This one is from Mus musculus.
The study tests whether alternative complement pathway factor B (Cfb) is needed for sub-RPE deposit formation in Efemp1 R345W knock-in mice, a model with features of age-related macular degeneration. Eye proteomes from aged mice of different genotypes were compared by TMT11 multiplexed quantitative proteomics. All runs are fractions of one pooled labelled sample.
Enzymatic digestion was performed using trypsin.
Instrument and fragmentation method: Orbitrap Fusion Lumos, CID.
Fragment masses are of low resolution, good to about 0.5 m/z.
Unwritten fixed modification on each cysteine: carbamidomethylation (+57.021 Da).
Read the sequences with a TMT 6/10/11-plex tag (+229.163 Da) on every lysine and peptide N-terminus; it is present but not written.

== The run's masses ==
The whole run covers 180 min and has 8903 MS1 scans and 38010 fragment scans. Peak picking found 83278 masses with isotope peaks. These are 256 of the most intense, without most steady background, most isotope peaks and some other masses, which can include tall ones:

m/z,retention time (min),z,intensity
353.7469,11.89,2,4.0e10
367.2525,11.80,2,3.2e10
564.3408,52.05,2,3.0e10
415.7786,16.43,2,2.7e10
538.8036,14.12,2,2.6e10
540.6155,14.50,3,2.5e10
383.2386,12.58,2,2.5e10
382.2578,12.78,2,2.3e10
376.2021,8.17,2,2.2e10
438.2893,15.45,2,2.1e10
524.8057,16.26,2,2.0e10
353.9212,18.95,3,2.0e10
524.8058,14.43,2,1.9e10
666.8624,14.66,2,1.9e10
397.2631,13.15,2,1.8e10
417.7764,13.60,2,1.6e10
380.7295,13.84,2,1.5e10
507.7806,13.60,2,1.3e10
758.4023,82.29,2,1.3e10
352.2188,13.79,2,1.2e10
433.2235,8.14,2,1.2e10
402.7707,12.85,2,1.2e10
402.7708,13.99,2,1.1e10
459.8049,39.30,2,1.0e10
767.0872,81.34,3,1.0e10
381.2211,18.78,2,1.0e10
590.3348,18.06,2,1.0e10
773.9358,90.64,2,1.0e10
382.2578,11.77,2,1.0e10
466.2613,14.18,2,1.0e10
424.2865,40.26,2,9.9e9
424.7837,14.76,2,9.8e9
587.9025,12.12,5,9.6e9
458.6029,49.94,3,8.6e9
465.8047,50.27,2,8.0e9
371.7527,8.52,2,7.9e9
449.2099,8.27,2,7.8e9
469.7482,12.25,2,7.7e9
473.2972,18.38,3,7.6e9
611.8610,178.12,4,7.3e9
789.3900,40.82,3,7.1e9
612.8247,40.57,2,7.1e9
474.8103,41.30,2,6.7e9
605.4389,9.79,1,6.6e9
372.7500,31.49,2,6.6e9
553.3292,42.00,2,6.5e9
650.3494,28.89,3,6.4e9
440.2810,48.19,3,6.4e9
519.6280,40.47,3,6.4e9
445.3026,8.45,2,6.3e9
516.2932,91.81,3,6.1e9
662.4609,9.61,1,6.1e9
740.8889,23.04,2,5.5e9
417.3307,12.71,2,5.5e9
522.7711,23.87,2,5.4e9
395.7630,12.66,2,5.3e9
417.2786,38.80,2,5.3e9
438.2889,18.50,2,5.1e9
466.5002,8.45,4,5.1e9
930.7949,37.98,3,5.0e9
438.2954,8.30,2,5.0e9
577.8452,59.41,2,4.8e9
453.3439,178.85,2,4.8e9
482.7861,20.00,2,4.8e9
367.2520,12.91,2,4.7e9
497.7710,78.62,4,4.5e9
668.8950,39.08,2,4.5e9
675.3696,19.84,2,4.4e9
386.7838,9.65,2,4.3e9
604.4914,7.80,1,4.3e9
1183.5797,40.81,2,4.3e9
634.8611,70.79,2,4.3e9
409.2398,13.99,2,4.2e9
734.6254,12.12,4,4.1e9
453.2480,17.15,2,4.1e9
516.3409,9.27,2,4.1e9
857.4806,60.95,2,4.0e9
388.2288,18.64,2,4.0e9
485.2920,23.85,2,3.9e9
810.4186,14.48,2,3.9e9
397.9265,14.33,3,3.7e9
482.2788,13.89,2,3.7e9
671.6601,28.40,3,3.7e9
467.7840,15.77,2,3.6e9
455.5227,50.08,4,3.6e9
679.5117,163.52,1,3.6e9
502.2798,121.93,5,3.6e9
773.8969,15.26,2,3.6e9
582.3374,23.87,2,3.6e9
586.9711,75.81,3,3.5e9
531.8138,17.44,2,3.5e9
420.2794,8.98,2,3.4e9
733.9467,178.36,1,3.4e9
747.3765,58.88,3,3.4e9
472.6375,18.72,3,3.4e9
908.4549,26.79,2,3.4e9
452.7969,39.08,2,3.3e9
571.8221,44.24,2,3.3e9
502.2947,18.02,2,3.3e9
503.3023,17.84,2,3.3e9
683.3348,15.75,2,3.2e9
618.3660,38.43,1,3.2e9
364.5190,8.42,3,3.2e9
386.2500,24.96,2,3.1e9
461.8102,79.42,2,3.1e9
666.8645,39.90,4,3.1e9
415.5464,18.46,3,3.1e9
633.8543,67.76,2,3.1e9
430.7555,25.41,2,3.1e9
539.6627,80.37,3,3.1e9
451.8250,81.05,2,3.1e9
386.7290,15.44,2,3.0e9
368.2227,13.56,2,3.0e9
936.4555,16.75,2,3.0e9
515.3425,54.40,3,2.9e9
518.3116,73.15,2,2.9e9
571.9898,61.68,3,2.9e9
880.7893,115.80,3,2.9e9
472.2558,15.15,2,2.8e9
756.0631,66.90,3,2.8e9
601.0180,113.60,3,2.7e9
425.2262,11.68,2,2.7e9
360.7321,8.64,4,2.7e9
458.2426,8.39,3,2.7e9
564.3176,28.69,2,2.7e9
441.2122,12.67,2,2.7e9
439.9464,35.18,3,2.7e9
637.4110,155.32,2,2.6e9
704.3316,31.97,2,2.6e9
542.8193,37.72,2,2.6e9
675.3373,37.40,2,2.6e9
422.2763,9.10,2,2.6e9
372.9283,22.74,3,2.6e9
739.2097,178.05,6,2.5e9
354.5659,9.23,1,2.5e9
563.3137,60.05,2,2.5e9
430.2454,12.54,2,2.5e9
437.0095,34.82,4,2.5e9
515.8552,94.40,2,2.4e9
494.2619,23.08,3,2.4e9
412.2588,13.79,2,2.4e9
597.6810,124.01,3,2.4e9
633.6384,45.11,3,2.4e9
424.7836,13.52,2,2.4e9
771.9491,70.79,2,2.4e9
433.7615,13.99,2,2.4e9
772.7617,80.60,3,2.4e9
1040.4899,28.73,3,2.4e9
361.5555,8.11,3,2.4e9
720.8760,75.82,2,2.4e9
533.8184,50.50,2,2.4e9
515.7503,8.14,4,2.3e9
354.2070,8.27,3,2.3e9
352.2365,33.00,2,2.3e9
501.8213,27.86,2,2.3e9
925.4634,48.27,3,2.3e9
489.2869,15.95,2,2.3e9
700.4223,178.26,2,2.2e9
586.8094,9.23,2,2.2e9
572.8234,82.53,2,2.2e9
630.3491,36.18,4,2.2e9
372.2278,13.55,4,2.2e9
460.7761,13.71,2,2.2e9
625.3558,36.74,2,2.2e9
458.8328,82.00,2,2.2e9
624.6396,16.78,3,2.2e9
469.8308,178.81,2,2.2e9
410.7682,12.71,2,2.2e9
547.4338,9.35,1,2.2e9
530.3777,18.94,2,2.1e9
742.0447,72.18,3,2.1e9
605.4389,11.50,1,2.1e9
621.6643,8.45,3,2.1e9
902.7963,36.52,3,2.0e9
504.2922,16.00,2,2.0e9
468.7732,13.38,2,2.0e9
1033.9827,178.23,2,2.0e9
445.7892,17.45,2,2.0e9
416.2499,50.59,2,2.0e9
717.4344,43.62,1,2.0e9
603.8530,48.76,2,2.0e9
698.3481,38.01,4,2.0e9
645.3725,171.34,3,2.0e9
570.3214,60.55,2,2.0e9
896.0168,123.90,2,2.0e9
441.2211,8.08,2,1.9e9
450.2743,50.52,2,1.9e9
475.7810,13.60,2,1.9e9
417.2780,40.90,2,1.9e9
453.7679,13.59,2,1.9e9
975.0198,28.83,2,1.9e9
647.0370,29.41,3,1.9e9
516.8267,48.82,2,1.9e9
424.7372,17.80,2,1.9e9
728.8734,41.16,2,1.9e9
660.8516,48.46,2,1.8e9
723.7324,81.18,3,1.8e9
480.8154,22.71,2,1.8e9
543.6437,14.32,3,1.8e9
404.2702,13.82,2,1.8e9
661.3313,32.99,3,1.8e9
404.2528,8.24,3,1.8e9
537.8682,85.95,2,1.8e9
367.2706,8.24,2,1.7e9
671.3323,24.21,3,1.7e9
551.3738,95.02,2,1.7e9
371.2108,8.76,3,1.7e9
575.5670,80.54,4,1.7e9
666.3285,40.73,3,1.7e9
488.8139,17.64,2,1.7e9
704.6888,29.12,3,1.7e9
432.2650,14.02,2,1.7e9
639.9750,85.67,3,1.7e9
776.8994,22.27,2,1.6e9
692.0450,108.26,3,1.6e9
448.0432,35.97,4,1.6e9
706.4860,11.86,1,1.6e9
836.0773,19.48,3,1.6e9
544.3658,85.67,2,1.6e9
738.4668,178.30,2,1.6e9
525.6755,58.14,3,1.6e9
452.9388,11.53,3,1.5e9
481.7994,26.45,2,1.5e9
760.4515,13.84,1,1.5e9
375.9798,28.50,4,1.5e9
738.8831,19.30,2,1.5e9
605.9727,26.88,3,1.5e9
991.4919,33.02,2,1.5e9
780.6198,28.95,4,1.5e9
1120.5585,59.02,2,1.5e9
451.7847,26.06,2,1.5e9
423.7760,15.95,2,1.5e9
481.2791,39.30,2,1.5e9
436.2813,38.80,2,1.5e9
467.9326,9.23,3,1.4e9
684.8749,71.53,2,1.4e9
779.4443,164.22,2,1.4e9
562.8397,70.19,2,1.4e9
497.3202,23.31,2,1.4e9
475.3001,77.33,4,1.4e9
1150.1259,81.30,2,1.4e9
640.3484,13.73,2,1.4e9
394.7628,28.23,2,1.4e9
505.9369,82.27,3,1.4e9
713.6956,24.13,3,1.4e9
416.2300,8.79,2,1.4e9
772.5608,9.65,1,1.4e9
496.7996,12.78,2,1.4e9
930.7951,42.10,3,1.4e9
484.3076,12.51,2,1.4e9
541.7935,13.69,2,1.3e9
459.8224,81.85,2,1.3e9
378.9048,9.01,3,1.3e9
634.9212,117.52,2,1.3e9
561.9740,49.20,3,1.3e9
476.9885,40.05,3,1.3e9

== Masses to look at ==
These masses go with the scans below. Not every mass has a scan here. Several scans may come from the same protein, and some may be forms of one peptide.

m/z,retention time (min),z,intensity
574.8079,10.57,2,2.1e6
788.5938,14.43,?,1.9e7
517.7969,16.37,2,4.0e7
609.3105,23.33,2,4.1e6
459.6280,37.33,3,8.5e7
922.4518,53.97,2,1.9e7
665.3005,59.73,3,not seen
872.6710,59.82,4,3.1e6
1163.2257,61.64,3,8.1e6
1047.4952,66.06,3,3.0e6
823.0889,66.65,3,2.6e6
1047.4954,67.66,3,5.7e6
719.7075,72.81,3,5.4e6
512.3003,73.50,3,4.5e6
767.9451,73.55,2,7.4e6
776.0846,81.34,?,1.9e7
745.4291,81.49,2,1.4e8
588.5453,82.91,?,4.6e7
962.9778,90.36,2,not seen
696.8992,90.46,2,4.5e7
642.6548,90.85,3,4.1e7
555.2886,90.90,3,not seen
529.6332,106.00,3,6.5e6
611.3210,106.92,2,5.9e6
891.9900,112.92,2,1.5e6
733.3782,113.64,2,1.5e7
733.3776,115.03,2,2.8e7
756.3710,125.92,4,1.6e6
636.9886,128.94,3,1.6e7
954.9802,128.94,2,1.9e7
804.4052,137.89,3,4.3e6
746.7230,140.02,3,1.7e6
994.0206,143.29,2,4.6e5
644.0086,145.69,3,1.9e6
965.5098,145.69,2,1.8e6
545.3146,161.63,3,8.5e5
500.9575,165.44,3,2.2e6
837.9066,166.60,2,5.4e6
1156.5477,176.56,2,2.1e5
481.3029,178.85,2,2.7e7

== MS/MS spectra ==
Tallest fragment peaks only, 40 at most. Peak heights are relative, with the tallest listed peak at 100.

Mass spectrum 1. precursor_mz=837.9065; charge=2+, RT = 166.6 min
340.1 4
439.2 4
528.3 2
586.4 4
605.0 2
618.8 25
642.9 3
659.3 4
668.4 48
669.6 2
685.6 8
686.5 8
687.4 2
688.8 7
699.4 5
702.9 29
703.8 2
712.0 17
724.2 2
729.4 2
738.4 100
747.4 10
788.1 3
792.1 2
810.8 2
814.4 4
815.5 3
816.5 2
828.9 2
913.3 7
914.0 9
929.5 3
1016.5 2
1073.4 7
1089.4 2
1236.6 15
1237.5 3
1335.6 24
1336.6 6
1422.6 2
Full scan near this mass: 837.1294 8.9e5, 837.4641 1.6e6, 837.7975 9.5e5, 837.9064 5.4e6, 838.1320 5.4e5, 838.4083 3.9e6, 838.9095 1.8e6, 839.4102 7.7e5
Peak identities:
y3: 340.1
y4: 439.2
y6: 659.3
y10: 1089.4
b3: 586.4
b4: 699.4
b5: 814.4
b6: 929.5
b7: 1016.5
b8: 1073.4
b9: 1236.6
b10: 1335.6
b11: 1422.6
prec-H2O 2+: 828.9
b5 M+1: 815.5
b9 M+1: 1237.5
b10 M+1: 1336.6
Peptide candidates:
  QDILDDSGYVSAY | 99%
From: Tubulin polymerization-promoting protein family member 3 (Tppp3, Q9CRB6)

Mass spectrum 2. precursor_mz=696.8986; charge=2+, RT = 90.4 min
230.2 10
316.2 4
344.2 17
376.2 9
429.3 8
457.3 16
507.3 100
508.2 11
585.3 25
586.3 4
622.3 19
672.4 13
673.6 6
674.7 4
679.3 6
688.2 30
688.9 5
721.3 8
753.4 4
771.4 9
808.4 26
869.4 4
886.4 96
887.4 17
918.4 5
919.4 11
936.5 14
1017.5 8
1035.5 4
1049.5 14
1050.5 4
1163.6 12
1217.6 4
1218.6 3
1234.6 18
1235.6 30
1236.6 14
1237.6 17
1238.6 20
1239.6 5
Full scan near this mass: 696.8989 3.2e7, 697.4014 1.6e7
Peak identities:
y1: 376.2
y2: 507.3
y3: 622.3
y4: 721.3
y5: 808.4
y6: 936.5
y7: 1049.5
b1: 344.2
b2: 457.3
b3: 585.3
b4: 672.4
b5: 771.4
b6: 886.4
b7: 1017.5
y6-H2O: 918.4
y6-NH3: 919.4
b5-H2O: 753.4
b6-NH3: 869.4
a1: 316.2
a2: 429.3
prec-H2O 2+: 688.2
y2 M+1: 508.2
b3 M+1: 586.3
b4 M+1: 673.6
b6 M+1: 887.4
y7 M+1: 1050.5
Peptide candidates:
  NLQSVDMK | 99%
From: CD44 antigen (Cd44, P15379)

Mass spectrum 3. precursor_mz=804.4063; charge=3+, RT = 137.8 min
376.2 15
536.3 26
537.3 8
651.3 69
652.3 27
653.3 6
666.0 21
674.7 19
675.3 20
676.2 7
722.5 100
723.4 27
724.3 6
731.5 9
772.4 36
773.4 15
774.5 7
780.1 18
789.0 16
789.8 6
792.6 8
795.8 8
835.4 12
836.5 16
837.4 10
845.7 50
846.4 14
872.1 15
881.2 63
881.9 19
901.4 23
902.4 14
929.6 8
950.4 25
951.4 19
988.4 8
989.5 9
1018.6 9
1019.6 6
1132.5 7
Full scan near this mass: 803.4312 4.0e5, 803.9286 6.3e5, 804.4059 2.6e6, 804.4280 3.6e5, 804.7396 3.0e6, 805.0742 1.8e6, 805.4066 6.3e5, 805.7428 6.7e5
Peak identities:
y1: 376.2
y2: 536.3
y3: 651.3
y5: 835.4
y6: 950.4
b5: 772.4
b6: 901.4
b7: 988.4
b9: 1132.5
b12 2+: 731.5
b13 2+: 789.0
b14 2+: 845.7
b15 2+: 881.2
b17 2+: 1018.6
b11-H2O 2+: 666.0
b13-H2O 2+: 780.1
b14-H2O 2+: 836.5
b15-H2O 2+: 872.1
b16-H2O 2+: 929.6
b11 2+ or y10-H2O 2+: 674.7
y4 or b12-H2O 2+: 722.5
y2 M+1: 537.3
y3 M+1: 652.3
b5 M+1: 773.4
b6 M+1: 902.4
y6 M+1: 951.4
Peptide candidates:
  VNETVESGSDTLDLADCK | 99%
From: Leucine-rich repeat-containing protein 20 (Lrrc20, Q8CI70)

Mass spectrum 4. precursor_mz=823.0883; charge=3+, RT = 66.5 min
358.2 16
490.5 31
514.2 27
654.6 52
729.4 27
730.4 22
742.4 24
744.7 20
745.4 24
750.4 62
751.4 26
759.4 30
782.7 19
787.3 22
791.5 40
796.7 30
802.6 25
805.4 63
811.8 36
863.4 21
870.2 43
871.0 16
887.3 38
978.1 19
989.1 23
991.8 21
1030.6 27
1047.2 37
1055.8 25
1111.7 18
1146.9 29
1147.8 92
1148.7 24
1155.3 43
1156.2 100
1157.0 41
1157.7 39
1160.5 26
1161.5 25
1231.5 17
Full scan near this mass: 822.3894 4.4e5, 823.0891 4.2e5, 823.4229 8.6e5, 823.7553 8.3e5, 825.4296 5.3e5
Peak identities:
y5: 514.2
y9 2+: 490.5
y12 2+: 654.6
y17 2+: 870.2
y19 2+: 991.8
y20 2+: 1055.8
b1: 358.2
b4: 729.4
b6: 887.3
b9: 1160.5
b10: 1231.5
b12 2+: 744.7
b20 2+: 1146.9
y8-NH3: 863.4
Peptide candidates:
  QQNESAGSEAQEVIPRPAGNR | 90%
From: Smad nuclear-interacting protein 1 (Snip1, Q8BIZ6)

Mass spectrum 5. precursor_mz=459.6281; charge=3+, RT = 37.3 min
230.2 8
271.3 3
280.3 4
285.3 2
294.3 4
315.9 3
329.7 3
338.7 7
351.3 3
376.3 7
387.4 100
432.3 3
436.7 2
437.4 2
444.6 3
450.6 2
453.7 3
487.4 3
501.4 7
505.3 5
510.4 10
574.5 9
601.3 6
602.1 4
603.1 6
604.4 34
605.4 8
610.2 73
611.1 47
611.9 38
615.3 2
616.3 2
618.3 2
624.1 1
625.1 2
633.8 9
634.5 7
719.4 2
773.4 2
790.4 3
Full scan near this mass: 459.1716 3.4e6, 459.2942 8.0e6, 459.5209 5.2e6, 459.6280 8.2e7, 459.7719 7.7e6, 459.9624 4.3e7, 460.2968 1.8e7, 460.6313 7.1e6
Peak identities: -
Peptide candidates: none found

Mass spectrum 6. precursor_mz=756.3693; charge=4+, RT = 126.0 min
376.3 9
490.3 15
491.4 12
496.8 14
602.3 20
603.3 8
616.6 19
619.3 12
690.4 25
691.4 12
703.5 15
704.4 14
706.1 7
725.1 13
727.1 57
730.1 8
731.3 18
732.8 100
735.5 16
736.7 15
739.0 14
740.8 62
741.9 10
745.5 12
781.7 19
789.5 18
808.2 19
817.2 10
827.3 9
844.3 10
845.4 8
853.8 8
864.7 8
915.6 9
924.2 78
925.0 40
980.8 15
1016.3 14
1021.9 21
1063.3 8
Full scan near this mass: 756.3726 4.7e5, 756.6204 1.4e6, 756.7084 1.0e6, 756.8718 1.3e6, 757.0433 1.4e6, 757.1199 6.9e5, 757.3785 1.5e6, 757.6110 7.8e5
Peak identities:
y6: 731.3
y7: 844.3
y16 2+: 924.2
y16 3+: 616.6
y17 2+: 980.8
y18 2+: 1016.3
b8: 1063.3
b12 2+: 730.1
b17 2+: 1021.9
b18 3+: 727.1
b22 3+: 864.7
y5 or b4: 602.3
Peptide candidates:
  DAADM[Oxidation]NEALPGERPDTIHLEGLPCR | 90%
From: A-kinase anchoring protein 17A (Akap17a, A0AAA9WW07)

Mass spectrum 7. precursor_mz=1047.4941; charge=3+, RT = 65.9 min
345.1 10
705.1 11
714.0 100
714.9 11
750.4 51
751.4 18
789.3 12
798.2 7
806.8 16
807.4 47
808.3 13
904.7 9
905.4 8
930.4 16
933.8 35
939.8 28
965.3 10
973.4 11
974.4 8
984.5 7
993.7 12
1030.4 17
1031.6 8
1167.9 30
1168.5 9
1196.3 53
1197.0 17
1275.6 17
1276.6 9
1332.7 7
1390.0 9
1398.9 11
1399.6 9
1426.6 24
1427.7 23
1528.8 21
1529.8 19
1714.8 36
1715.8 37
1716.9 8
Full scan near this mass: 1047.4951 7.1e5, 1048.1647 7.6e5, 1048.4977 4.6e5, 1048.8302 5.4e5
Peak identities:
y3: 345.1
y8: 789.3
y10: 973.4
y11: 1030.4
y15: 1426.6
y15 2+: 714.0
y17 2+: 806.8
y20 2+: 933.8
b6: 750.4
b7: 807.4
b12: 1275.6
b13: 1332.7
b15: 1528.8
b17: 1714.8
b29 2+: 1398.9
y19 2+ or b8: 904.7
y25 2+ or b24-H2O 2+: 1167.9
y26 2+ or b25-H2O 2+: 1196.3
b6 M+1: 751.4
b7 M+1: 808.3
y10 M+1: 974.4
y11 M+1: 1031.6
b12 M+1: 1276.6
b15 M+1: 1529.8
b17 M+1: 1715.8
Peptide candidates:
  GPP[Oxidation]GPVGPP[Oxidation]GSNGPVGEP[Oxidation]GPEGP[Oxidation]AGNDGTP[Oxidation]GR | 30%
  something else | 70%
From: Collagen alpha-2(V) chain (Col5a2, Q3U962), if the peptide is right

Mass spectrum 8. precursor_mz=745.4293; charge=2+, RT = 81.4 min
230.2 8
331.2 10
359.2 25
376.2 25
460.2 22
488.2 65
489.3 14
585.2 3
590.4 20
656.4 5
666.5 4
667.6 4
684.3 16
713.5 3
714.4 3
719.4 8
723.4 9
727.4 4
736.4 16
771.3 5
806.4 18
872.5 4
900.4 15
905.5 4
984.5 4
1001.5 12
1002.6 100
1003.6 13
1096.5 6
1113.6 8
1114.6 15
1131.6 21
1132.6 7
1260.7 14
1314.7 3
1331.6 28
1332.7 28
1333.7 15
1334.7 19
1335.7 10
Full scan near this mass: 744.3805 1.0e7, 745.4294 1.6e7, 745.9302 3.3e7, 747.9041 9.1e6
Peak identities:
y1: 376.2
y2: 489.3
y3: 590.4
y4: 719.4
y5: 806.4
y6: 905.5
y7: 1002.6
y8: 1131.6
b1: 359.2
b2: 488.2
b3: 585.2
b4: 684.3
b5: 771.3
b6: 900.4
b7: 1001.5
b8: 1114.6
y7-H2O: 984.5
y8-H2O: 1113.6
b4-H2O: 666.5
b8-H2O: 1096.5
a1: 331.2
a2: 460.2
a4: 656.4
a6: 872.5
prec-H2O 2+: 736.4
y7 M+1: 1003.6
y8 M+1: 1132.6
Peptide candidates:
  EEPVSETLK | 99%
From: Type IV collagen alpha 6 chain (Col4a6, Q9ESQ1)

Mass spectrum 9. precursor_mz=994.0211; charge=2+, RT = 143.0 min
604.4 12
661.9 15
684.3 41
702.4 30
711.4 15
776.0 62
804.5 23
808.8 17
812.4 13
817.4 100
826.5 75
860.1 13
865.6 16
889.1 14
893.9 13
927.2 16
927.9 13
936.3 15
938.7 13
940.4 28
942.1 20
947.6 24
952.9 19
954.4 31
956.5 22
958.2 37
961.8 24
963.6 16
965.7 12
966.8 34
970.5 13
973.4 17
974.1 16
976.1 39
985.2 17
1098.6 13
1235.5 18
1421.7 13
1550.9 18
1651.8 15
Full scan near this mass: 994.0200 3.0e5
Peak identities:
y8: 889.1
b4: 684.3
b5: 812.4
b8: 1098.6
b9: 1235.5
b10 2+: 661.9
b11: 1421.7
b11 2+: 711.4
b12: 1550.9
b12 2+: 776.0
b13: 1651.8
b13 2+: 826.5
b15 2+: 956.5
prec-H2O 2+: 985.2
Peptide candidates:
  ILLDQGQTHSVETPYG | 99%
From: Protein NDRG2 (Ndrg2, Q9QYG0)

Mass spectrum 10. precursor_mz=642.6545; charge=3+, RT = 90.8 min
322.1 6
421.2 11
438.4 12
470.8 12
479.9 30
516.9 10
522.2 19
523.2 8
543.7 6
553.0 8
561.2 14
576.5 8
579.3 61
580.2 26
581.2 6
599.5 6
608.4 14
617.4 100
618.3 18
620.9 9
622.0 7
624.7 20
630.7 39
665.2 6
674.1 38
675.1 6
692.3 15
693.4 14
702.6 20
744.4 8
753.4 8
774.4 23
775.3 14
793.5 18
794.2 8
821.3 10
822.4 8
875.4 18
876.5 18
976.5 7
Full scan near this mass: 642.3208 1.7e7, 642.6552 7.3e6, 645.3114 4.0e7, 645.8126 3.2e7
Peak identities:
y2: 322.1
y3: 421.2
y4: 522.2
y5: 579.3
y6: 692.3
y7: 821.3
y10 2+: 576.5
b6: 774.4
b7: 875.4
b7 2+: 438.4
b8: 976.5
b9 2+: 553.0
b10 2+: 617.4
b11 2+: 674.1
b12 2+: 702.6
y5-H2O: 561.2
y9-H2O 2+: 516.9
b8-H2O 2+: 479.9
b9-H2O 2+: 543.7
b10-H2O 2+: 608.4
b14-H2O 2+: 793.5
y4 M+1: 523.2
y5 M+1: 580.2
b6 M+1: 775.3
Peptide candidates:
  DGDGSITTQELGTVM[Oxidation]R at M+1 | 99%
From: Calmodulin-like protein 3 (Calml3, Q9D6P8)

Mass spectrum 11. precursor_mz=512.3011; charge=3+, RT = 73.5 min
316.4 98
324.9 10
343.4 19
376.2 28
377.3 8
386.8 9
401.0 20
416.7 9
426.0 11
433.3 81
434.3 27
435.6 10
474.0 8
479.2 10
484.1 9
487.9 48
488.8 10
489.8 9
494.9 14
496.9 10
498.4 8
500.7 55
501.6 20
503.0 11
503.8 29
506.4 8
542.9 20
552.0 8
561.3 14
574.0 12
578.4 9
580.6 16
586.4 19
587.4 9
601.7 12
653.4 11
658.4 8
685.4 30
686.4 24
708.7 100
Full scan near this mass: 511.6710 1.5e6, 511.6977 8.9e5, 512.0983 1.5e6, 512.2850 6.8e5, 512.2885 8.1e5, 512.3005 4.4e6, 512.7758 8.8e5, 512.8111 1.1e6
Peak identities:
y1: 376.2
y2: 433.3
y3: 561.3
y6 2+: 426.0
b4: 586.4
b5: 685.4
b5 2+: 343.4
b6 2+: 386.8
b8 2+: 487.9
b9 2+: 552.0
y1 M+1: 377.3
y2 M+1: 434.3
b4 M+1: 587.4
Peptide candidates:
  VTGVVSDSQGK | 99%
From: Oxysterol-binding protein 2 (Osbp2, Q5QNQ6)

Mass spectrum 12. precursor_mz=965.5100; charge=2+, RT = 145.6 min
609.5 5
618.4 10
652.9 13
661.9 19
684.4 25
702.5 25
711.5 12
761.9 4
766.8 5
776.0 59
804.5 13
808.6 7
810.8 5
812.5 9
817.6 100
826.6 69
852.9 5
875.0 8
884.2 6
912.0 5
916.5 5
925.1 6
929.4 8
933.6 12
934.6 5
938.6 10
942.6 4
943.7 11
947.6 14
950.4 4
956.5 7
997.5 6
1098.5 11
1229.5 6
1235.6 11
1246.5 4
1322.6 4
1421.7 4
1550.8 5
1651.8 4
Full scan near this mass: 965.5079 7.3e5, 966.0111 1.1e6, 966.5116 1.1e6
Compared with scan 9, this peptide measures about 57.02 Da lighter. The peaks in common include that scan's b9, b10 2+, b11, b11 2+, b12, b12 2+, b13 and b13 2+.
Peak identities:
y8: 933.6
y11: 1246.5
b4: 684.4
b5: 812.5
b7: 997.5
b8: 1098.5
b9: 1235.6
b9 2+: 618.4
b10: 1322.6
b10 2+: 661.9
b11: 1421.7
b11 2+: 711.5
b12: 1550.8
b12 2+: 776.0
b13: 1651.8
b13 2+: 826.6
b14 2+: 875.0
y11-NH3: 1229.5
b10-H2O 2+: 652.9
b11-H2O 2+: 702.5
b13-H2O 2+: 817.6
prec-H2O 2+: 956.5
y8 M+1: 934.6
Peptide candidates:
  ILLDQGQTHSVETPY | 99%
From: Protein NDRG2 (Ndrg2, Q9QYG0)

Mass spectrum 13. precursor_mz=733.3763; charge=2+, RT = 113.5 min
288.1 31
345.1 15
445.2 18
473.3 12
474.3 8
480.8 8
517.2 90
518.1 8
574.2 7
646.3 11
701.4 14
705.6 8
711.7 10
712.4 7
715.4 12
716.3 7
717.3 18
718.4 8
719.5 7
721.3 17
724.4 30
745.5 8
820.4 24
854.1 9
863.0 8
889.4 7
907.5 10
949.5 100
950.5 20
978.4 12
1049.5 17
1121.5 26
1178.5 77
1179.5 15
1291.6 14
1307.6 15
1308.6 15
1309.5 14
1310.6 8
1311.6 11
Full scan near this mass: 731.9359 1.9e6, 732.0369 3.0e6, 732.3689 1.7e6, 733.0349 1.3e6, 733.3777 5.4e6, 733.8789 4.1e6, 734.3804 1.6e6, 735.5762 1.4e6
Peak identities:
y2: 288.1
y6: 646.3
y7: 745.5
y9: 949.5
y11: 1121.5
b1: 345.1
b3: 517.2
b4: 574.2
b5: 721.3
b6: 820.4
b7: 907.5
b8: 978.4
b9: 1049.5
b10: 1178.5
b11: 1291.6
b7-H2O: 889.4
prec-H2O 2+: 724.4
b3 M+1: 518.1
y9 M+1: 950.5
b10 M+1: 1179.5
Peptide candidates:
  DGN[Deamidated]GFVSAAELR | 99%
From: Calmodulin-like protein 3 (Calml3, Q9D6P8)

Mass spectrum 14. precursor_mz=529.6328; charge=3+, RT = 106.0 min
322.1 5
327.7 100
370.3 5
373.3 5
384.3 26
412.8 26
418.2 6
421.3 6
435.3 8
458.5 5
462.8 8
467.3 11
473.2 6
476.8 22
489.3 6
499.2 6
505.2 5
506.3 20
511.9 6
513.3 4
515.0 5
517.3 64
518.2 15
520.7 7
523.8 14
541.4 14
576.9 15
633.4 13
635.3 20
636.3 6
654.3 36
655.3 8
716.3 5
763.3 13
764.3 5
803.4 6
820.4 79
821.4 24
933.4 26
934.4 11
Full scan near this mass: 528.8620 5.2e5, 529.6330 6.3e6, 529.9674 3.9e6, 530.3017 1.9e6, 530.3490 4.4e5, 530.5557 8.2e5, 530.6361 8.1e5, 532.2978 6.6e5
Peak identities:
y2: 322.1
y3: 435.3
y4: 506.3
y5: 635.3
y6: 763.3
y7: 820.4
y8: 933.4
y8 2+: 467.3
b3: 517.3
b4: 654.3
b4 2+: 327.7
b5 2+: 384.3
b6 2+: 412.8
b7 2+: 476.8
b8 2+: 541.4
b10 2+: 633.4
y6-H2O 2+: 373.3
y7-NH3: 803.4
b3-H2O: 499.2
prec-H2O 3+: 523.8
b3 M+1: 518.2
b4 M+1: 655.3
y6 M+1: 764.3
y7 M+1: 821.4
y8 M+1: 934.4
Peptide candidates:
  STVHLGQEAIFR | 99%
From: Alpha-1B-glycoprotein (A1bg, Q19LI2)

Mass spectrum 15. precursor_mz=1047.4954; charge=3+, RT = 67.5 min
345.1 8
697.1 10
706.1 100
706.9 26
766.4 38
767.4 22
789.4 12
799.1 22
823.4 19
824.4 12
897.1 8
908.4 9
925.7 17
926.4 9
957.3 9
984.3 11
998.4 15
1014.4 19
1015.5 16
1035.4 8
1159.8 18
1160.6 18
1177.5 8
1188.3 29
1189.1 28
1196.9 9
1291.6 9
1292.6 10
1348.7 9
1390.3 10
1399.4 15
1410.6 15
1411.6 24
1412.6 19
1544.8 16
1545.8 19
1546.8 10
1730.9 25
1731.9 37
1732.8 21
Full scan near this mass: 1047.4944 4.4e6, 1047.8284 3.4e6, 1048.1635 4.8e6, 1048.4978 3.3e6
Peak identities:
y3: 345.1
y8: 789.4
y10: 957.3
y11: 1014.4
y15: 1410.6
y15 2+: 706.1
y17 2+: 799.1
y19 2+: 897.1
y20 2+: 925.7
y25 2+: 1159.8
y26 2+: 1188.3
b6: 766.4
b7: 823.4
b11: 1177.5
b12: 1291.6
b13: 1348.7
b15: 1544.8
b17: 1730.9
b11-NH3: 1160.6
b6 M+1: 767.4
b7 M+1: 824.4
b15 M+1: 1545.8
Peptide candidates:
  GP[Oxidation]P[Oxidation]GPVGPP[Oxidation]GSNGPVGEP[Oxidation]GPEGPAGNDGTP[Oxidation]GR | 35%
  something else | 65%
From: Collagen alpha-2(V) chain (Col5a2, Q3U962), if the peptide is right

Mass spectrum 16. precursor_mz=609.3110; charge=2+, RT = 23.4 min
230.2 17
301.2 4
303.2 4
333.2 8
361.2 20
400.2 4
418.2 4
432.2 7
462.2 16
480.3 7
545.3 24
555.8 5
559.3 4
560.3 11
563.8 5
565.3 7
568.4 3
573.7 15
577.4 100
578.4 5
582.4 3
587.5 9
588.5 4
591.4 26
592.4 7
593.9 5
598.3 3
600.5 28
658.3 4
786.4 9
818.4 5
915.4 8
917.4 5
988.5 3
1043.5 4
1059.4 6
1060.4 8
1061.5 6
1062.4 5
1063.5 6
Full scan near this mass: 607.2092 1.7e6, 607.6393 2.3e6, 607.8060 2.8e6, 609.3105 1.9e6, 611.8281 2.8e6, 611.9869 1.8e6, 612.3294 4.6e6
Peak identities:
y3: 303.2
y4: 432.2
y6: 658.3
y7: 818.4
y8: 917.4
b1: 301.2
b2: 400.2
b3: 560.3
b5: 786.4
b6: 915.4
b8: 1043.5
prec-H2O 2+: 600.5
Peptide candidates:
  AVCPEEGAR | 99%
From: Epidermal growth factor receptor kinase substrate 8-like protein 1 (Eps8l1, Q8R5F8)

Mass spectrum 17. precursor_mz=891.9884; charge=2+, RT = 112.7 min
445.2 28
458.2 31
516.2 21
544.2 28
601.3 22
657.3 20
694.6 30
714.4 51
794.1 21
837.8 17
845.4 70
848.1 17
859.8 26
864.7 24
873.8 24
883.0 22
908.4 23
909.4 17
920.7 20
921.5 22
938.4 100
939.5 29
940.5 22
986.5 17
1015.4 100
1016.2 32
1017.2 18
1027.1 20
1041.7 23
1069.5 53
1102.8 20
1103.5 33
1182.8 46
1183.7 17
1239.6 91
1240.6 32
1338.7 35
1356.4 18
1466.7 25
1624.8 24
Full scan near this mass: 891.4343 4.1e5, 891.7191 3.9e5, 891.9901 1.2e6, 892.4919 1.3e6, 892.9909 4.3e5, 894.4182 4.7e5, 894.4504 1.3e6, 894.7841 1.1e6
Peak identities:
y10: 938.4
y11: 1069.5
y12: 1182.8
y13: 1239.6
y14: 1338.7
y15: 1466.7
b2: 445.2
b3: 544.2
b4: 601.3
b5: 714.4
b6: 845.4
b8: 1015.4
y10-NH3: 921.5
a3: 516.2
prec-H2O 2+: 883.0
y10 M+1: 939.5
y12 M+1: 1183.7
y13 M+1: 1240.6
Peptide candidates:
  SQVGLMP[Oxidation]GSVGPVGPR | 75%
  something else | 25%
From: Collagen alpha-2(V) chain (Col5a2, Q3U962), if the peptide is right

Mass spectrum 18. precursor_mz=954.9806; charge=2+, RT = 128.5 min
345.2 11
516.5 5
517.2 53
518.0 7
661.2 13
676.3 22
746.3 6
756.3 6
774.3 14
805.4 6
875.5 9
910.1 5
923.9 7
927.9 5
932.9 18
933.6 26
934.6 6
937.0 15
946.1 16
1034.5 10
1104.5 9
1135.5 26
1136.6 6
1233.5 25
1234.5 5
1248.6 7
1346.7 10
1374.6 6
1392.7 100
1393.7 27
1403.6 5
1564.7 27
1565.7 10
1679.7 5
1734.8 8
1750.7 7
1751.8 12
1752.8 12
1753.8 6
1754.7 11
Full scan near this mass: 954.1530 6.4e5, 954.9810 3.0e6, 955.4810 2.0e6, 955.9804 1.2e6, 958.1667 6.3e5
Peak identities:
y6: 676.3
y7: 805.4
y8: 933.6
y9: 1034.5
y10: 1135.5
y11: 1248.6
y13: 1392.7
y15: 1564.7
b1: 345.2
b3: 517.2
b5: 661.2
b6: 774.3
b7: 875.5
b9: 1104.5
b10: 1233.5
b11: 1346.7
b12: 1403.6
b15: 1734.8
y13-H2O: 1374.6
b6-H2O: 756.3
a6: 746.3
prec-H2O 2+: 946.1
b3 M+1: 518.0
y8 M+1: 934.6
y10 M+1: 1136.6
b10 M+1: 1234.5
y13 M+1: 1393.7
y15 M+1: 1565.7
Peptide candidates:
  DGDGSITTQELGTVMR | 99%
From: Calmodulin-like protein 3 (Calml3, Q9D6P8)

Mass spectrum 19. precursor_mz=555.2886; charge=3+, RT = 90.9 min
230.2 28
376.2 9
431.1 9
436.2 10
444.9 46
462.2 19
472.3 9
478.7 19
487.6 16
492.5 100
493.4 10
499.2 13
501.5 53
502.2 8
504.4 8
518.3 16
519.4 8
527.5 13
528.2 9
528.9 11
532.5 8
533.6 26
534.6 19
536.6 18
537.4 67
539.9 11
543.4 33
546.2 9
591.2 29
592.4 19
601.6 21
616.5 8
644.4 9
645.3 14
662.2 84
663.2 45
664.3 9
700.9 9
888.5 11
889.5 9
Peak identities:
y4: 462.2
y5: 591.2
y6: 662.2
b2: 431.1
b6: 888.5
b6 2+: 444.9
b7 2+: 501.5
b8 2+: 536.6
b9 2+: 601.6
b7-H2O 2+: 492.5
y6 M+1: 663.2
Peptide candidates:
  NSLENTLAESEAR at M+1 | 90%
From: Keratin, type I cuticular Ha3-II (Krt33b, Q61897) (or a close relative)

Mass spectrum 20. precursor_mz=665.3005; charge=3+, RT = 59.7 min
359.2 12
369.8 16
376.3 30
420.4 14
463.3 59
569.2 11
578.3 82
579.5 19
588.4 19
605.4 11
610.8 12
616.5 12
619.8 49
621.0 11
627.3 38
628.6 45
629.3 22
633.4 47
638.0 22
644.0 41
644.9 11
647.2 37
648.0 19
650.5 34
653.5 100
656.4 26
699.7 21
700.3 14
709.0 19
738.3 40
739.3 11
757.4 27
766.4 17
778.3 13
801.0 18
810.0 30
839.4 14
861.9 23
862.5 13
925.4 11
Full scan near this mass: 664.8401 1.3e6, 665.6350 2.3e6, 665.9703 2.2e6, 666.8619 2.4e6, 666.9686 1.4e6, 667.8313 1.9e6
Peak identities:
y1: 376.3
y2: 463.3
y3: 578.3
y4: 738.3
y4 2+: 369.8
y5: 839.4
y5 2+: 420.4
b1: 359.2
b4: 588.4
b5: 778.3
b6: 925.4
b9 2+: 628.6
b10 2+: 709.0
b11 2+: 766.4
b9-H2O 2+: 619.8
b11-H2O 2+: 757.4
b12-H2O 2+: 801.0
b12 2+ or y12-NH3 2+: 810.0
y3 M+1: 579.5
y4 M+1: 739.3
Peptide candidates:
  EAGTW[Trp->Kynurenin]M[Oxidation]DDTCDSK | 85%
  something else | 15%
From: Macrophage mannose receptor 1 (Mrc1, Q61830)

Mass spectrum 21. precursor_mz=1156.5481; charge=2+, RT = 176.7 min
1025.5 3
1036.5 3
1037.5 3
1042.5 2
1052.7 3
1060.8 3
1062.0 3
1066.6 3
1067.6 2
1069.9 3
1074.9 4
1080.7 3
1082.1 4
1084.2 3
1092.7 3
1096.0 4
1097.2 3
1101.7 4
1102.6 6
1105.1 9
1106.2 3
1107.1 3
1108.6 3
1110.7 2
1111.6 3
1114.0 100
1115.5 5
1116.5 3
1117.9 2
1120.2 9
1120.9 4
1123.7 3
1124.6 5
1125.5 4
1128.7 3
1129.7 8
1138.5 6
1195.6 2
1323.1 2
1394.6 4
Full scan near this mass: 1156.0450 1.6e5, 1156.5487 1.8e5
Peak identities: -
Peptide candidates: not identified

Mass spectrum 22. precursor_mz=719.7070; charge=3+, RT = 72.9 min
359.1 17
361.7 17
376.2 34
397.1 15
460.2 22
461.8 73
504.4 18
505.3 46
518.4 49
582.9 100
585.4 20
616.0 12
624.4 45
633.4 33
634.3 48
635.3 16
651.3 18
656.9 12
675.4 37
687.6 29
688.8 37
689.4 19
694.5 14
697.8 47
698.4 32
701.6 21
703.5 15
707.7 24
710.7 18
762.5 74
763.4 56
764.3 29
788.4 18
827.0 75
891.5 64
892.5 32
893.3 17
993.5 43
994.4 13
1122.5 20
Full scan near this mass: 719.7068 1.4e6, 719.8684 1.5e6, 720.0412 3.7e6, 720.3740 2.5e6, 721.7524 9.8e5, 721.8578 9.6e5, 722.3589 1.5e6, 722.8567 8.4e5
Peak identities:
y1: 376.2
y2: 505.3
y3: 634.3
y4: 763.4
y6: 993.5
y7: 1122.5
b3: 585.4
b4 2+: 361.7
b5 2+: 397.1
b6 2+: 461.8
b7 2+: 518.4
b8 2+: 582.9
b9 2+: 633.4
b10 2+: 697.8
b11 2+: 762.5
b12 2+: 827.0
b13 2+: 891.5
y1-NH3: 359.1
b9-H2O 2+: 624.4
y3 M+1: 635.3
y4 M+1: 764.3
y6 M+1: 994.4
Peptide candidates:
  LNQHAELETEEEEK | 99%
From: G protein-activated inward rectifier potassium channel 2 (Kcnj6, P48542)

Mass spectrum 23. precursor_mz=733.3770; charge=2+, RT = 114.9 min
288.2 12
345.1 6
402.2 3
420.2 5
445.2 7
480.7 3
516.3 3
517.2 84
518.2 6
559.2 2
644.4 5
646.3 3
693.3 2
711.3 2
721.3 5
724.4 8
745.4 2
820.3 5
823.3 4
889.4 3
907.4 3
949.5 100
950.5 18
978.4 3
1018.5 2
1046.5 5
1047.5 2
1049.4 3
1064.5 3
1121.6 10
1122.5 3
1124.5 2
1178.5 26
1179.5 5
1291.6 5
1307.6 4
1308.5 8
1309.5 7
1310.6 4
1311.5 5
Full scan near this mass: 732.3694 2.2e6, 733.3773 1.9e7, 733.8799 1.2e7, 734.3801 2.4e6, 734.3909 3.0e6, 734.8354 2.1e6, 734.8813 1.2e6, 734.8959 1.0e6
The same precursor as scan 13. Recurring here: that scan's b9, b10, b11, y2, y6, y7, y9 and y11.
Peak identities:
y2: 288.2
y5: 559.2
y6: 646.3
y7: 745.4
y9: 949.5
y10: 1064.5
y11: 1121.6
b1: 345.1
b2: 402.2
b3: 517.2
b5: 721.3
b6: 820.3
b7: 907.4
b8: 978.4
b9: 1049.4
b10: 1178.5
b11: 1291.6
y10-H2O: 1046.5
b7-H2O: 889.4
a5: 693.3
prec-H2O 2+: 724.4
b3 M+1: 518.2
y9 M+1: 950.5
y11 M+1: 1122.5
b10 M+1: 1179.5
Peptide candidates:
  DGN[Deamidated]GFVSAAELR | 95%
From: Calmodulin-like protein 3 (Calml3, Q9D6P8)

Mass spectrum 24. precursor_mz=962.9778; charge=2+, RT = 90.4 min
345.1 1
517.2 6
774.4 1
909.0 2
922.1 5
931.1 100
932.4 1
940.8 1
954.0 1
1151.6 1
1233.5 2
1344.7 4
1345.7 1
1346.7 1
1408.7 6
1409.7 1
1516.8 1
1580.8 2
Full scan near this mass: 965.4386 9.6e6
Relative to scan 18, this peptide measures about 15.99 Da heavier. Shared peaks include scan 18's b3, b6, b10 and b11. Moved by the same mass: that scan's y10 to 1151.6, y13 to 1408.7, y15 to 1580.8.
Peak identities:
y10: 1151.6
y13: 1408.7
y15: 1580.8
b3: 517.2
b6: 774.4
b10: 1233.5
b11: 1346.7
y8-NH3: 932.4
y13 M+1: 1409.7
Peptide candidates:
  DGDGSITTQELGTVM[Oxidation]R | 90%
From: Calmodulin-like protein 3 (Calml3, Q9D6P8)

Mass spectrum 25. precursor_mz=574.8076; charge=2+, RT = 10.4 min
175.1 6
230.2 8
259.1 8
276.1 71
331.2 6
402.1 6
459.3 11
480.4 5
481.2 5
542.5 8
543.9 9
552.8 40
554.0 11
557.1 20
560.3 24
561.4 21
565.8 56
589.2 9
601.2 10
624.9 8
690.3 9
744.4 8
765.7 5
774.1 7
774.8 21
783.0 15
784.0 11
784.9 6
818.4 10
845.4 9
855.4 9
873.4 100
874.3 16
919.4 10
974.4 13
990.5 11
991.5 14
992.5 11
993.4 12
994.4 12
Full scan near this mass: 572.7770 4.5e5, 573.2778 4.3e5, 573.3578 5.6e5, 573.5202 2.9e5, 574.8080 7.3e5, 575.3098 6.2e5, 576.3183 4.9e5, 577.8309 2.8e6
Peak identities:
y1: 175.1
y2: 276.1
y5: 589.2
y6: 690.3
y7: 818.4
b1: 331.2
b2: 459.3
b3: 560.3
b5: 744.4
b6: 873.4
b7: 974.4
y2-NH3: 259.1
b6-H2O: 855.4
a6: 845.4
prec-H2O 2+: 565.8
b6 M+1: 874.3
Peptide candidates:
  TQTPSETR | 98%
From: Protein piccolo (Pclo, Q9QYX7)

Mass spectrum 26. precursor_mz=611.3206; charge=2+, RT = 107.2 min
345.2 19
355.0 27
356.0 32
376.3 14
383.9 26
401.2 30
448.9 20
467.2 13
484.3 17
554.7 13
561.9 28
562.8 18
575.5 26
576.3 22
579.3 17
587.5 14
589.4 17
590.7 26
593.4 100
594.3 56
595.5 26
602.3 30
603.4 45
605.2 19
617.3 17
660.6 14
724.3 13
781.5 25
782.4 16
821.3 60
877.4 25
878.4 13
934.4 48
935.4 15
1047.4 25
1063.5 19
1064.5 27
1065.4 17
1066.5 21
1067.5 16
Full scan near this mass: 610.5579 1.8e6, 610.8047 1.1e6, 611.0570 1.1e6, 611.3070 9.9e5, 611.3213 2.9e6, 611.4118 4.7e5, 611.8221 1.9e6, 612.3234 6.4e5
Peak identities:
y3: 401.2
y5: 617.3
y7: 877.4
b1: 345.2
b3: 605.2
b5: 821.3
b6: 934.4
b7: 1047.4
prec-H2O 2+: 602.3
y7 M+1: 878.4
b6 M+1: 935.4
Peptide candidates:
  DMESELLR | 95%
From: Laminin subunit beta-3 (Lamb3, Q61087)

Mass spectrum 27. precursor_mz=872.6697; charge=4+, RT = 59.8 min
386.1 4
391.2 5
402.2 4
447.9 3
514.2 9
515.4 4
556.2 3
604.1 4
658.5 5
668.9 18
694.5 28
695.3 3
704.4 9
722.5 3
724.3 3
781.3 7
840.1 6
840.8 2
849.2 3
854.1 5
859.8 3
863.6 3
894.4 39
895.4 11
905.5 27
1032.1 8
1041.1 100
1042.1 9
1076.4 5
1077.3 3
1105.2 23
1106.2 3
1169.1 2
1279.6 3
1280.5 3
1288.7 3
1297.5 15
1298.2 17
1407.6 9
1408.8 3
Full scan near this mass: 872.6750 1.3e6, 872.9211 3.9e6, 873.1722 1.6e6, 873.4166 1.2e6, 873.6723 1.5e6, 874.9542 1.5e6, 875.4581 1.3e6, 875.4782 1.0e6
Peak identities:
y13 2+: 658.5
y15 2+: 722.5
y18 2+: 849.2
y19 2+: 905.5
y19 3+: 604.1
y22 2+: 1041.1
y23 2+: 1076.4
y24 2+: 1105.2
y25 2+: 1169.1
b2: 402.2
b4: 556.2
b6: 724.3
b7: 781.3
b8: 894.4
b12: 1279.6
b13 2+: 668.9
b14: 1407.6
b14 2+: 704.4
y22-H2O 2+: 1032.1
y28-H2O 2+: 1288.7
y28 2+ or y13-H2O: 1297.5
b8 M+1: 895.4
b12 M+1: 1280.5
b14 M+1: 1408.8
Peptide candidates:
  GDPGPAGLP[Oxidation]GSQGAP[Oxidation]GTP[Oxidation]GPVGAP[Oxidation]GDAGQRGEP[Oxidation]GSR | 35%
  something else | 65%
From: Collagen alpha-2(V) chain (Col5a2, Q3U962), if the peptide is right

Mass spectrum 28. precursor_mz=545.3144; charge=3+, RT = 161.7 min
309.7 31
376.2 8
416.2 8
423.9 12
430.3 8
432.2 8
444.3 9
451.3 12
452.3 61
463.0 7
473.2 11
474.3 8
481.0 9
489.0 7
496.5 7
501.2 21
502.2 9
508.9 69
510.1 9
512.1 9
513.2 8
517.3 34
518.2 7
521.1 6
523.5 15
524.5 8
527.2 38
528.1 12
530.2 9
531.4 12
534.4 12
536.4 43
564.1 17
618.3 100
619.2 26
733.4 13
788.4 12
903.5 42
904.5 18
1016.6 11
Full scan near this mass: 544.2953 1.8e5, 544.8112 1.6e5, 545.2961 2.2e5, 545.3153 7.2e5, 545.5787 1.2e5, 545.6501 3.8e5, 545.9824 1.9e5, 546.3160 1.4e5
Peak identities:
y4: 521.1
y5: 618.3
y5 2+: 309.7
y7: 788.4
y8 2+: 451.3
y9 2+: 501.2
b4: 733.4
b5 2+: 423.9
b6: 903.5
b6 2+: 452.3
b7: 1016.6
b7 2+: 508.9
y3-H2O: 432.2
y5 M+1: 619.2
b6 M+1: 904.5
Peptide candidates:
  QLYVLGLPAM[Oxidation]QR | 99%
From: Ubiquitin-like modifier-activating enzyme 7 (Uba7, Q9DBK7)

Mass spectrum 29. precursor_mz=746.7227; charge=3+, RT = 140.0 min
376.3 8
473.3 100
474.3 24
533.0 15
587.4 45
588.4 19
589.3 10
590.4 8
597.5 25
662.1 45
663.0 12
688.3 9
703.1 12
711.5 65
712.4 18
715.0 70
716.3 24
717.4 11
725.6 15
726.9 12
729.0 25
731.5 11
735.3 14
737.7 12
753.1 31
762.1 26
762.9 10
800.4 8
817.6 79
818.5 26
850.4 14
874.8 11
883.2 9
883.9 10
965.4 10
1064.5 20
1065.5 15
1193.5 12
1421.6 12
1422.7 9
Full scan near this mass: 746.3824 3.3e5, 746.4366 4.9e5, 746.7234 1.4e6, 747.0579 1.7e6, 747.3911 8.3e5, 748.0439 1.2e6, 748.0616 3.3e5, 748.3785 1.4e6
Peak identities:
y1: 376.3
y2: 473.3
y3: 587.4
y4: 716.3
b6: 850.4
b7: 965.4
b8: 1064.5
b8 2+: 533.0
b9: 1193.5
b9 2+: 597.5
b10 2+: 662.1
b11: 1421.6
b11 2+: 711.5
b12 2+: 762.1
y5-NH3: 800.4
b12-H2O 2+: 753.1
y5 or b13-H2O 2+: 817.6
y2 M+1: 474.3
y3 M+1: 588.4
y4 M+1: 717.4
b8 M+1: 1065.5
b11 M+1: 1422.7
Peptide candidates:
  YADGTIDVEEVTENPK | 99%
From: Insulin-like growth factor 1 receptor (Igf1r, Q60751)

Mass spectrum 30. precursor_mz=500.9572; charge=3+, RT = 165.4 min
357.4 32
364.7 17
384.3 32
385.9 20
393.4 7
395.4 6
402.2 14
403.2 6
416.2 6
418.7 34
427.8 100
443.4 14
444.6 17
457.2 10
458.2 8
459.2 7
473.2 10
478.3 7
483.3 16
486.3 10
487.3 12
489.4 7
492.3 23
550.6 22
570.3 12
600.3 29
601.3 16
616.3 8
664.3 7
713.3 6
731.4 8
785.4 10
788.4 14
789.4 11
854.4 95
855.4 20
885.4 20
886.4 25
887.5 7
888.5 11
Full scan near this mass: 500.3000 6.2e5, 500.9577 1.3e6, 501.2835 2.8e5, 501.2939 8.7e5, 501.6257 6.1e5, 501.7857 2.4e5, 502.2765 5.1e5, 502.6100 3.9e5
Peak identities:
y3: 402.2
y5: 616.3
y6: 731.4
y7: 788.4
b3: 600.3
b4: 713.3
b6: 885.4
b8 2+: 550.6
y3-H2O: 384.3
y4-NH3: 486.3
b4 2+ or y6-H2O 2+: 357.4
b5 2+ or y7-H2O 2+: 385.9
b6 2+ or a2: 443.4
Peptide candidates:
  IQELGDITNLR | 99%
From: Laminin subunit beta-3 (Lamb3, Q61087)

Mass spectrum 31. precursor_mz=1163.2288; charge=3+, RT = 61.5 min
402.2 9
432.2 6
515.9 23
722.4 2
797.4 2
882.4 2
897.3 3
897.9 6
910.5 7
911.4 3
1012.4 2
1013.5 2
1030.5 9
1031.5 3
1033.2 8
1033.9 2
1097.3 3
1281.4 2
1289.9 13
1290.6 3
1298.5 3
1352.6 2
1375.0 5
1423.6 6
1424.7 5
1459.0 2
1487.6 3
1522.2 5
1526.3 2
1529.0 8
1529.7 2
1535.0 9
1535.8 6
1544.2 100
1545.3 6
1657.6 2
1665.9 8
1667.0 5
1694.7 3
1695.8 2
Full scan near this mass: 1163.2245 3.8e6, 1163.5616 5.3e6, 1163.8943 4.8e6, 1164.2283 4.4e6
Peak identities:
y4: 432.2
y10: 1030.5
y10 2+: 515.9
y19 2+: 897.3
y22 2+: 1033.2
y24 2+: 1097.3
y28 2+: 1289.9
y34 2+: 1544.2
b2: 402.2
b7: 797.4
b8: 910.5
b13: 1352.6
b14: 1423.6
b17: 1694.7
b32 2+: 1529.0
b35 2+: 1657.6
y10-NH3: 1013.5
y13-NH3: 1298.5
a8: 882.4
y34-H2O 2+ or y34-NH3 2+: 1535.0
b8 M+1: 911.4
y10 M+1: 1031.5
b14 M+1: 1424.7
b17 M+1: 1695.8
Peptide candidates:
  GDP[Oxidation]GPAGLP[Oxidation]GSQGAP[Oxidation]GTPGPVGAP[Oxidation]GDAGQRGEP[Oxidation]GSR | 30%
  GDP[Oxidation]GPAGLP[Oxidation]GSQGAP[Oxidation]GTP[Oxidation]GPVGAPGDAGQRGEP[Oxidation]GSR | 5%
  something else | 65%
From: Collagen alpha-2(V) chain (Col5a2, Q3U962), if the peptide is right

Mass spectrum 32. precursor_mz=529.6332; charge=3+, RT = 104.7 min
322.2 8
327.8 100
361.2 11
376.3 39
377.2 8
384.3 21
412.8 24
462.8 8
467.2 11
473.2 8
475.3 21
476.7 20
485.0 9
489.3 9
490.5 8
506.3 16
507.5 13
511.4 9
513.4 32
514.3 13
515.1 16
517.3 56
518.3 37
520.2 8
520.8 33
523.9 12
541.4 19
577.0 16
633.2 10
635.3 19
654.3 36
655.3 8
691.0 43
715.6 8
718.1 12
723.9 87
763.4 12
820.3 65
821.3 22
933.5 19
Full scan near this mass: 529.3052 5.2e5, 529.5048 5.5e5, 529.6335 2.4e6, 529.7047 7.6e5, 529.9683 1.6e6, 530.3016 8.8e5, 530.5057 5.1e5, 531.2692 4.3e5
The same precursor as scan 14. Shared peaks include scan 14's b10 2+, y2, y4, y5, y6, y7, y8 and y8 2+.
Peak identities:
y2: 322.2
y4: 506.3
y5: 635.3
y6: 763.4
y7: 820.3
y8: 933.5
y8 2+: 467.2
b3: 517.3
b4: 654.3
b4 2+: 327.8
b5 2+: 384.3
b6 2+: 412.8
b7 2+: 476.7
b8 2+: 541.4
b9 2+: 577.0
b10 2+: 633.2
a3: 489.3
prec-H2O 3+: 523.9
b4 M+1: 655.3
y7 M+1: 821.3
Peptide candidates:
  STVHLGQEAIFR | 99%
From: Alpha-1B-glycoprotein (A1bg, Q19LI2)

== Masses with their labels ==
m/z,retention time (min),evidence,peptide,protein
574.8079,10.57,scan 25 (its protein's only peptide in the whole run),TQTPSETR,Pclo (rests on one peptide)
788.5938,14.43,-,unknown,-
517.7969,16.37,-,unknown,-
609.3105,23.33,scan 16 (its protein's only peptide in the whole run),AVCPEEGAR,Eps8l1 (rests on one peptide)
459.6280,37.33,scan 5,unknown,-
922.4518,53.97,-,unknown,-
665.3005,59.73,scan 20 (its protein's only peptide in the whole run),EAGTW[Trp->Kynurenin]M[Oxidation]DDTCDSK,Mrc1 (rests on one peptide)
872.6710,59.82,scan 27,GDPGPAGLP[Oxidation]GSQGAP[Oxidation]GTP[Oxidation]GPVGAP[Oxidation]GDAGQRGEP[Oxidation]GSR (only a guess),"Col5a2, if the peptide is right"
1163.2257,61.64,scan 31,GDP[Oxidation]GPAGLP[Oxidation]GSQGAP[Oxidation]GTPGPVGAP[Oxidation]GDAGQRGEP[Oxidation]GSR (only a guess),"Col5a2, if the peptide is right"
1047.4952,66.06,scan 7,GPP[Oxidation]GPVGPP[Oxidation]GSNGPVGEP[Oxidation]GPEGP[Oxidation]AGNDGTP[Oxidation]GR (only a guess),"Col5a2, if the peptide is right"
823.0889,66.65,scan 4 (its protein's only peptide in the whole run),QQNESAGSEAQEVIPRPAGNR,Snip1 (rests on one peptide)
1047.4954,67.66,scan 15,GP[Oxidation]P[Oxidation]GPVGPP[Oxidation]GSNGPVGEP[Oxidation]GPEGPAGNDGTP[Oxidation]GR (only a guess),"Col5a2, if the peptide is right"
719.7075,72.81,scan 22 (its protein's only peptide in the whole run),LNQHAELETEEEEK,Kcnj6 (rests on one peptide)
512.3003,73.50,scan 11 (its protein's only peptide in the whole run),VTGVVSDSQGK,Osbp2 (rests on one peptide)
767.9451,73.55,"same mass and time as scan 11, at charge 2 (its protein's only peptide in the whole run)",VTGVVSDSQGK,Osbp2 (rests on one peptide)
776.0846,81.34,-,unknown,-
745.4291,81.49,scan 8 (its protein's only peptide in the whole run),EEPVSETLK,Col4a6 (rests on one peptide)
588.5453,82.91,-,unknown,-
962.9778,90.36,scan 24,DGDGSITTQELGTVM[Oxidation]R,Calml3
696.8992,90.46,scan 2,NLQSVDMK,Cd44
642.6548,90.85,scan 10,DGDGSITTQELGTVM[Oxidation]R at M+1,Calml3
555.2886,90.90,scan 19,NSLENTLAESEAR at M+1,Krt33b (or a close relative)
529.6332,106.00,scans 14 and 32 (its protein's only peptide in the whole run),STVHLGQEAIFR,A1bg (rests on one peptide)
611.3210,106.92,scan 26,DMESELLR,Lamb3
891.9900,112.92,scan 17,SQVGLMP[Oxidation]GSVGPVGPR (uncertain),"Col5a2, if the peptide is right"
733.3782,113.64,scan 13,DGN[Deamidated]GFVSAAELR,Calml3
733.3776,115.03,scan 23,DGN[Deamidated]GFVSAAELR,Calml3
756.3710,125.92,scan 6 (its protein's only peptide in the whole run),DAADM[Oxidation]NEALPGERPDTIHLEGLPCR,Akap17a (rests on one peptide)
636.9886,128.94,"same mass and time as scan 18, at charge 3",DGDGSITTQELGTVMR,Calml3
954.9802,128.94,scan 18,DGDGSITTQELGTVMR,Calml3
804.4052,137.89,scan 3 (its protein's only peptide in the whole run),VNETVESGSDTLDLADCK,Lrrc20 (rests on one peptide)
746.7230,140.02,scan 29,YADGTIDVEEVTENPK,Igf1r
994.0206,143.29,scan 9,ILLDQGQTHSVETPYG,Ndrg2
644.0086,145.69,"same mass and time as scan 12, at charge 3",ILLDQGQTHSVETPY,Ndrg2
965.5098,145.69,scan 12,ILLDQGQTHSVETPY,Ndrg2
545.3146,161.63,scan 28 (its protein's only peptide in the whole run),QLYVLGLPAM[Oxidation]QR,Uba7 (rests on one peptide)
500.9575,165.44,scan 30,IQELGDITNLR,Lamb3
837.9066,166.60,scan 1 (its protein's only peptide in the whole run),QDILDDSGYVSAY,Tppp3 (rests on one peptide)
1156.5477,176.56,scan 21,unknown,-
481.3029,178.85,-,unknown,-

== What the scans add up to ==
- Scans 9 and 12: 2 peptides of Protein NDRG2 (Ndrg2, Q9QYG0). These scans cover residues 33-48 of its 371 residues.
- Scans 10, 13, 18, 23 and 24: 2 peptides of Calmodulin-like protein 3 (Calml3, Q9D6P8). These scans cover residues 23-38 and 96-107 of its 149 residues.
- Scans 26 and 30: 2 peptides of Laminin subunit beta-3 (Lamb3, Q61087). These scans cover residues 208-218 and 1124-1131 of its 1168 residues.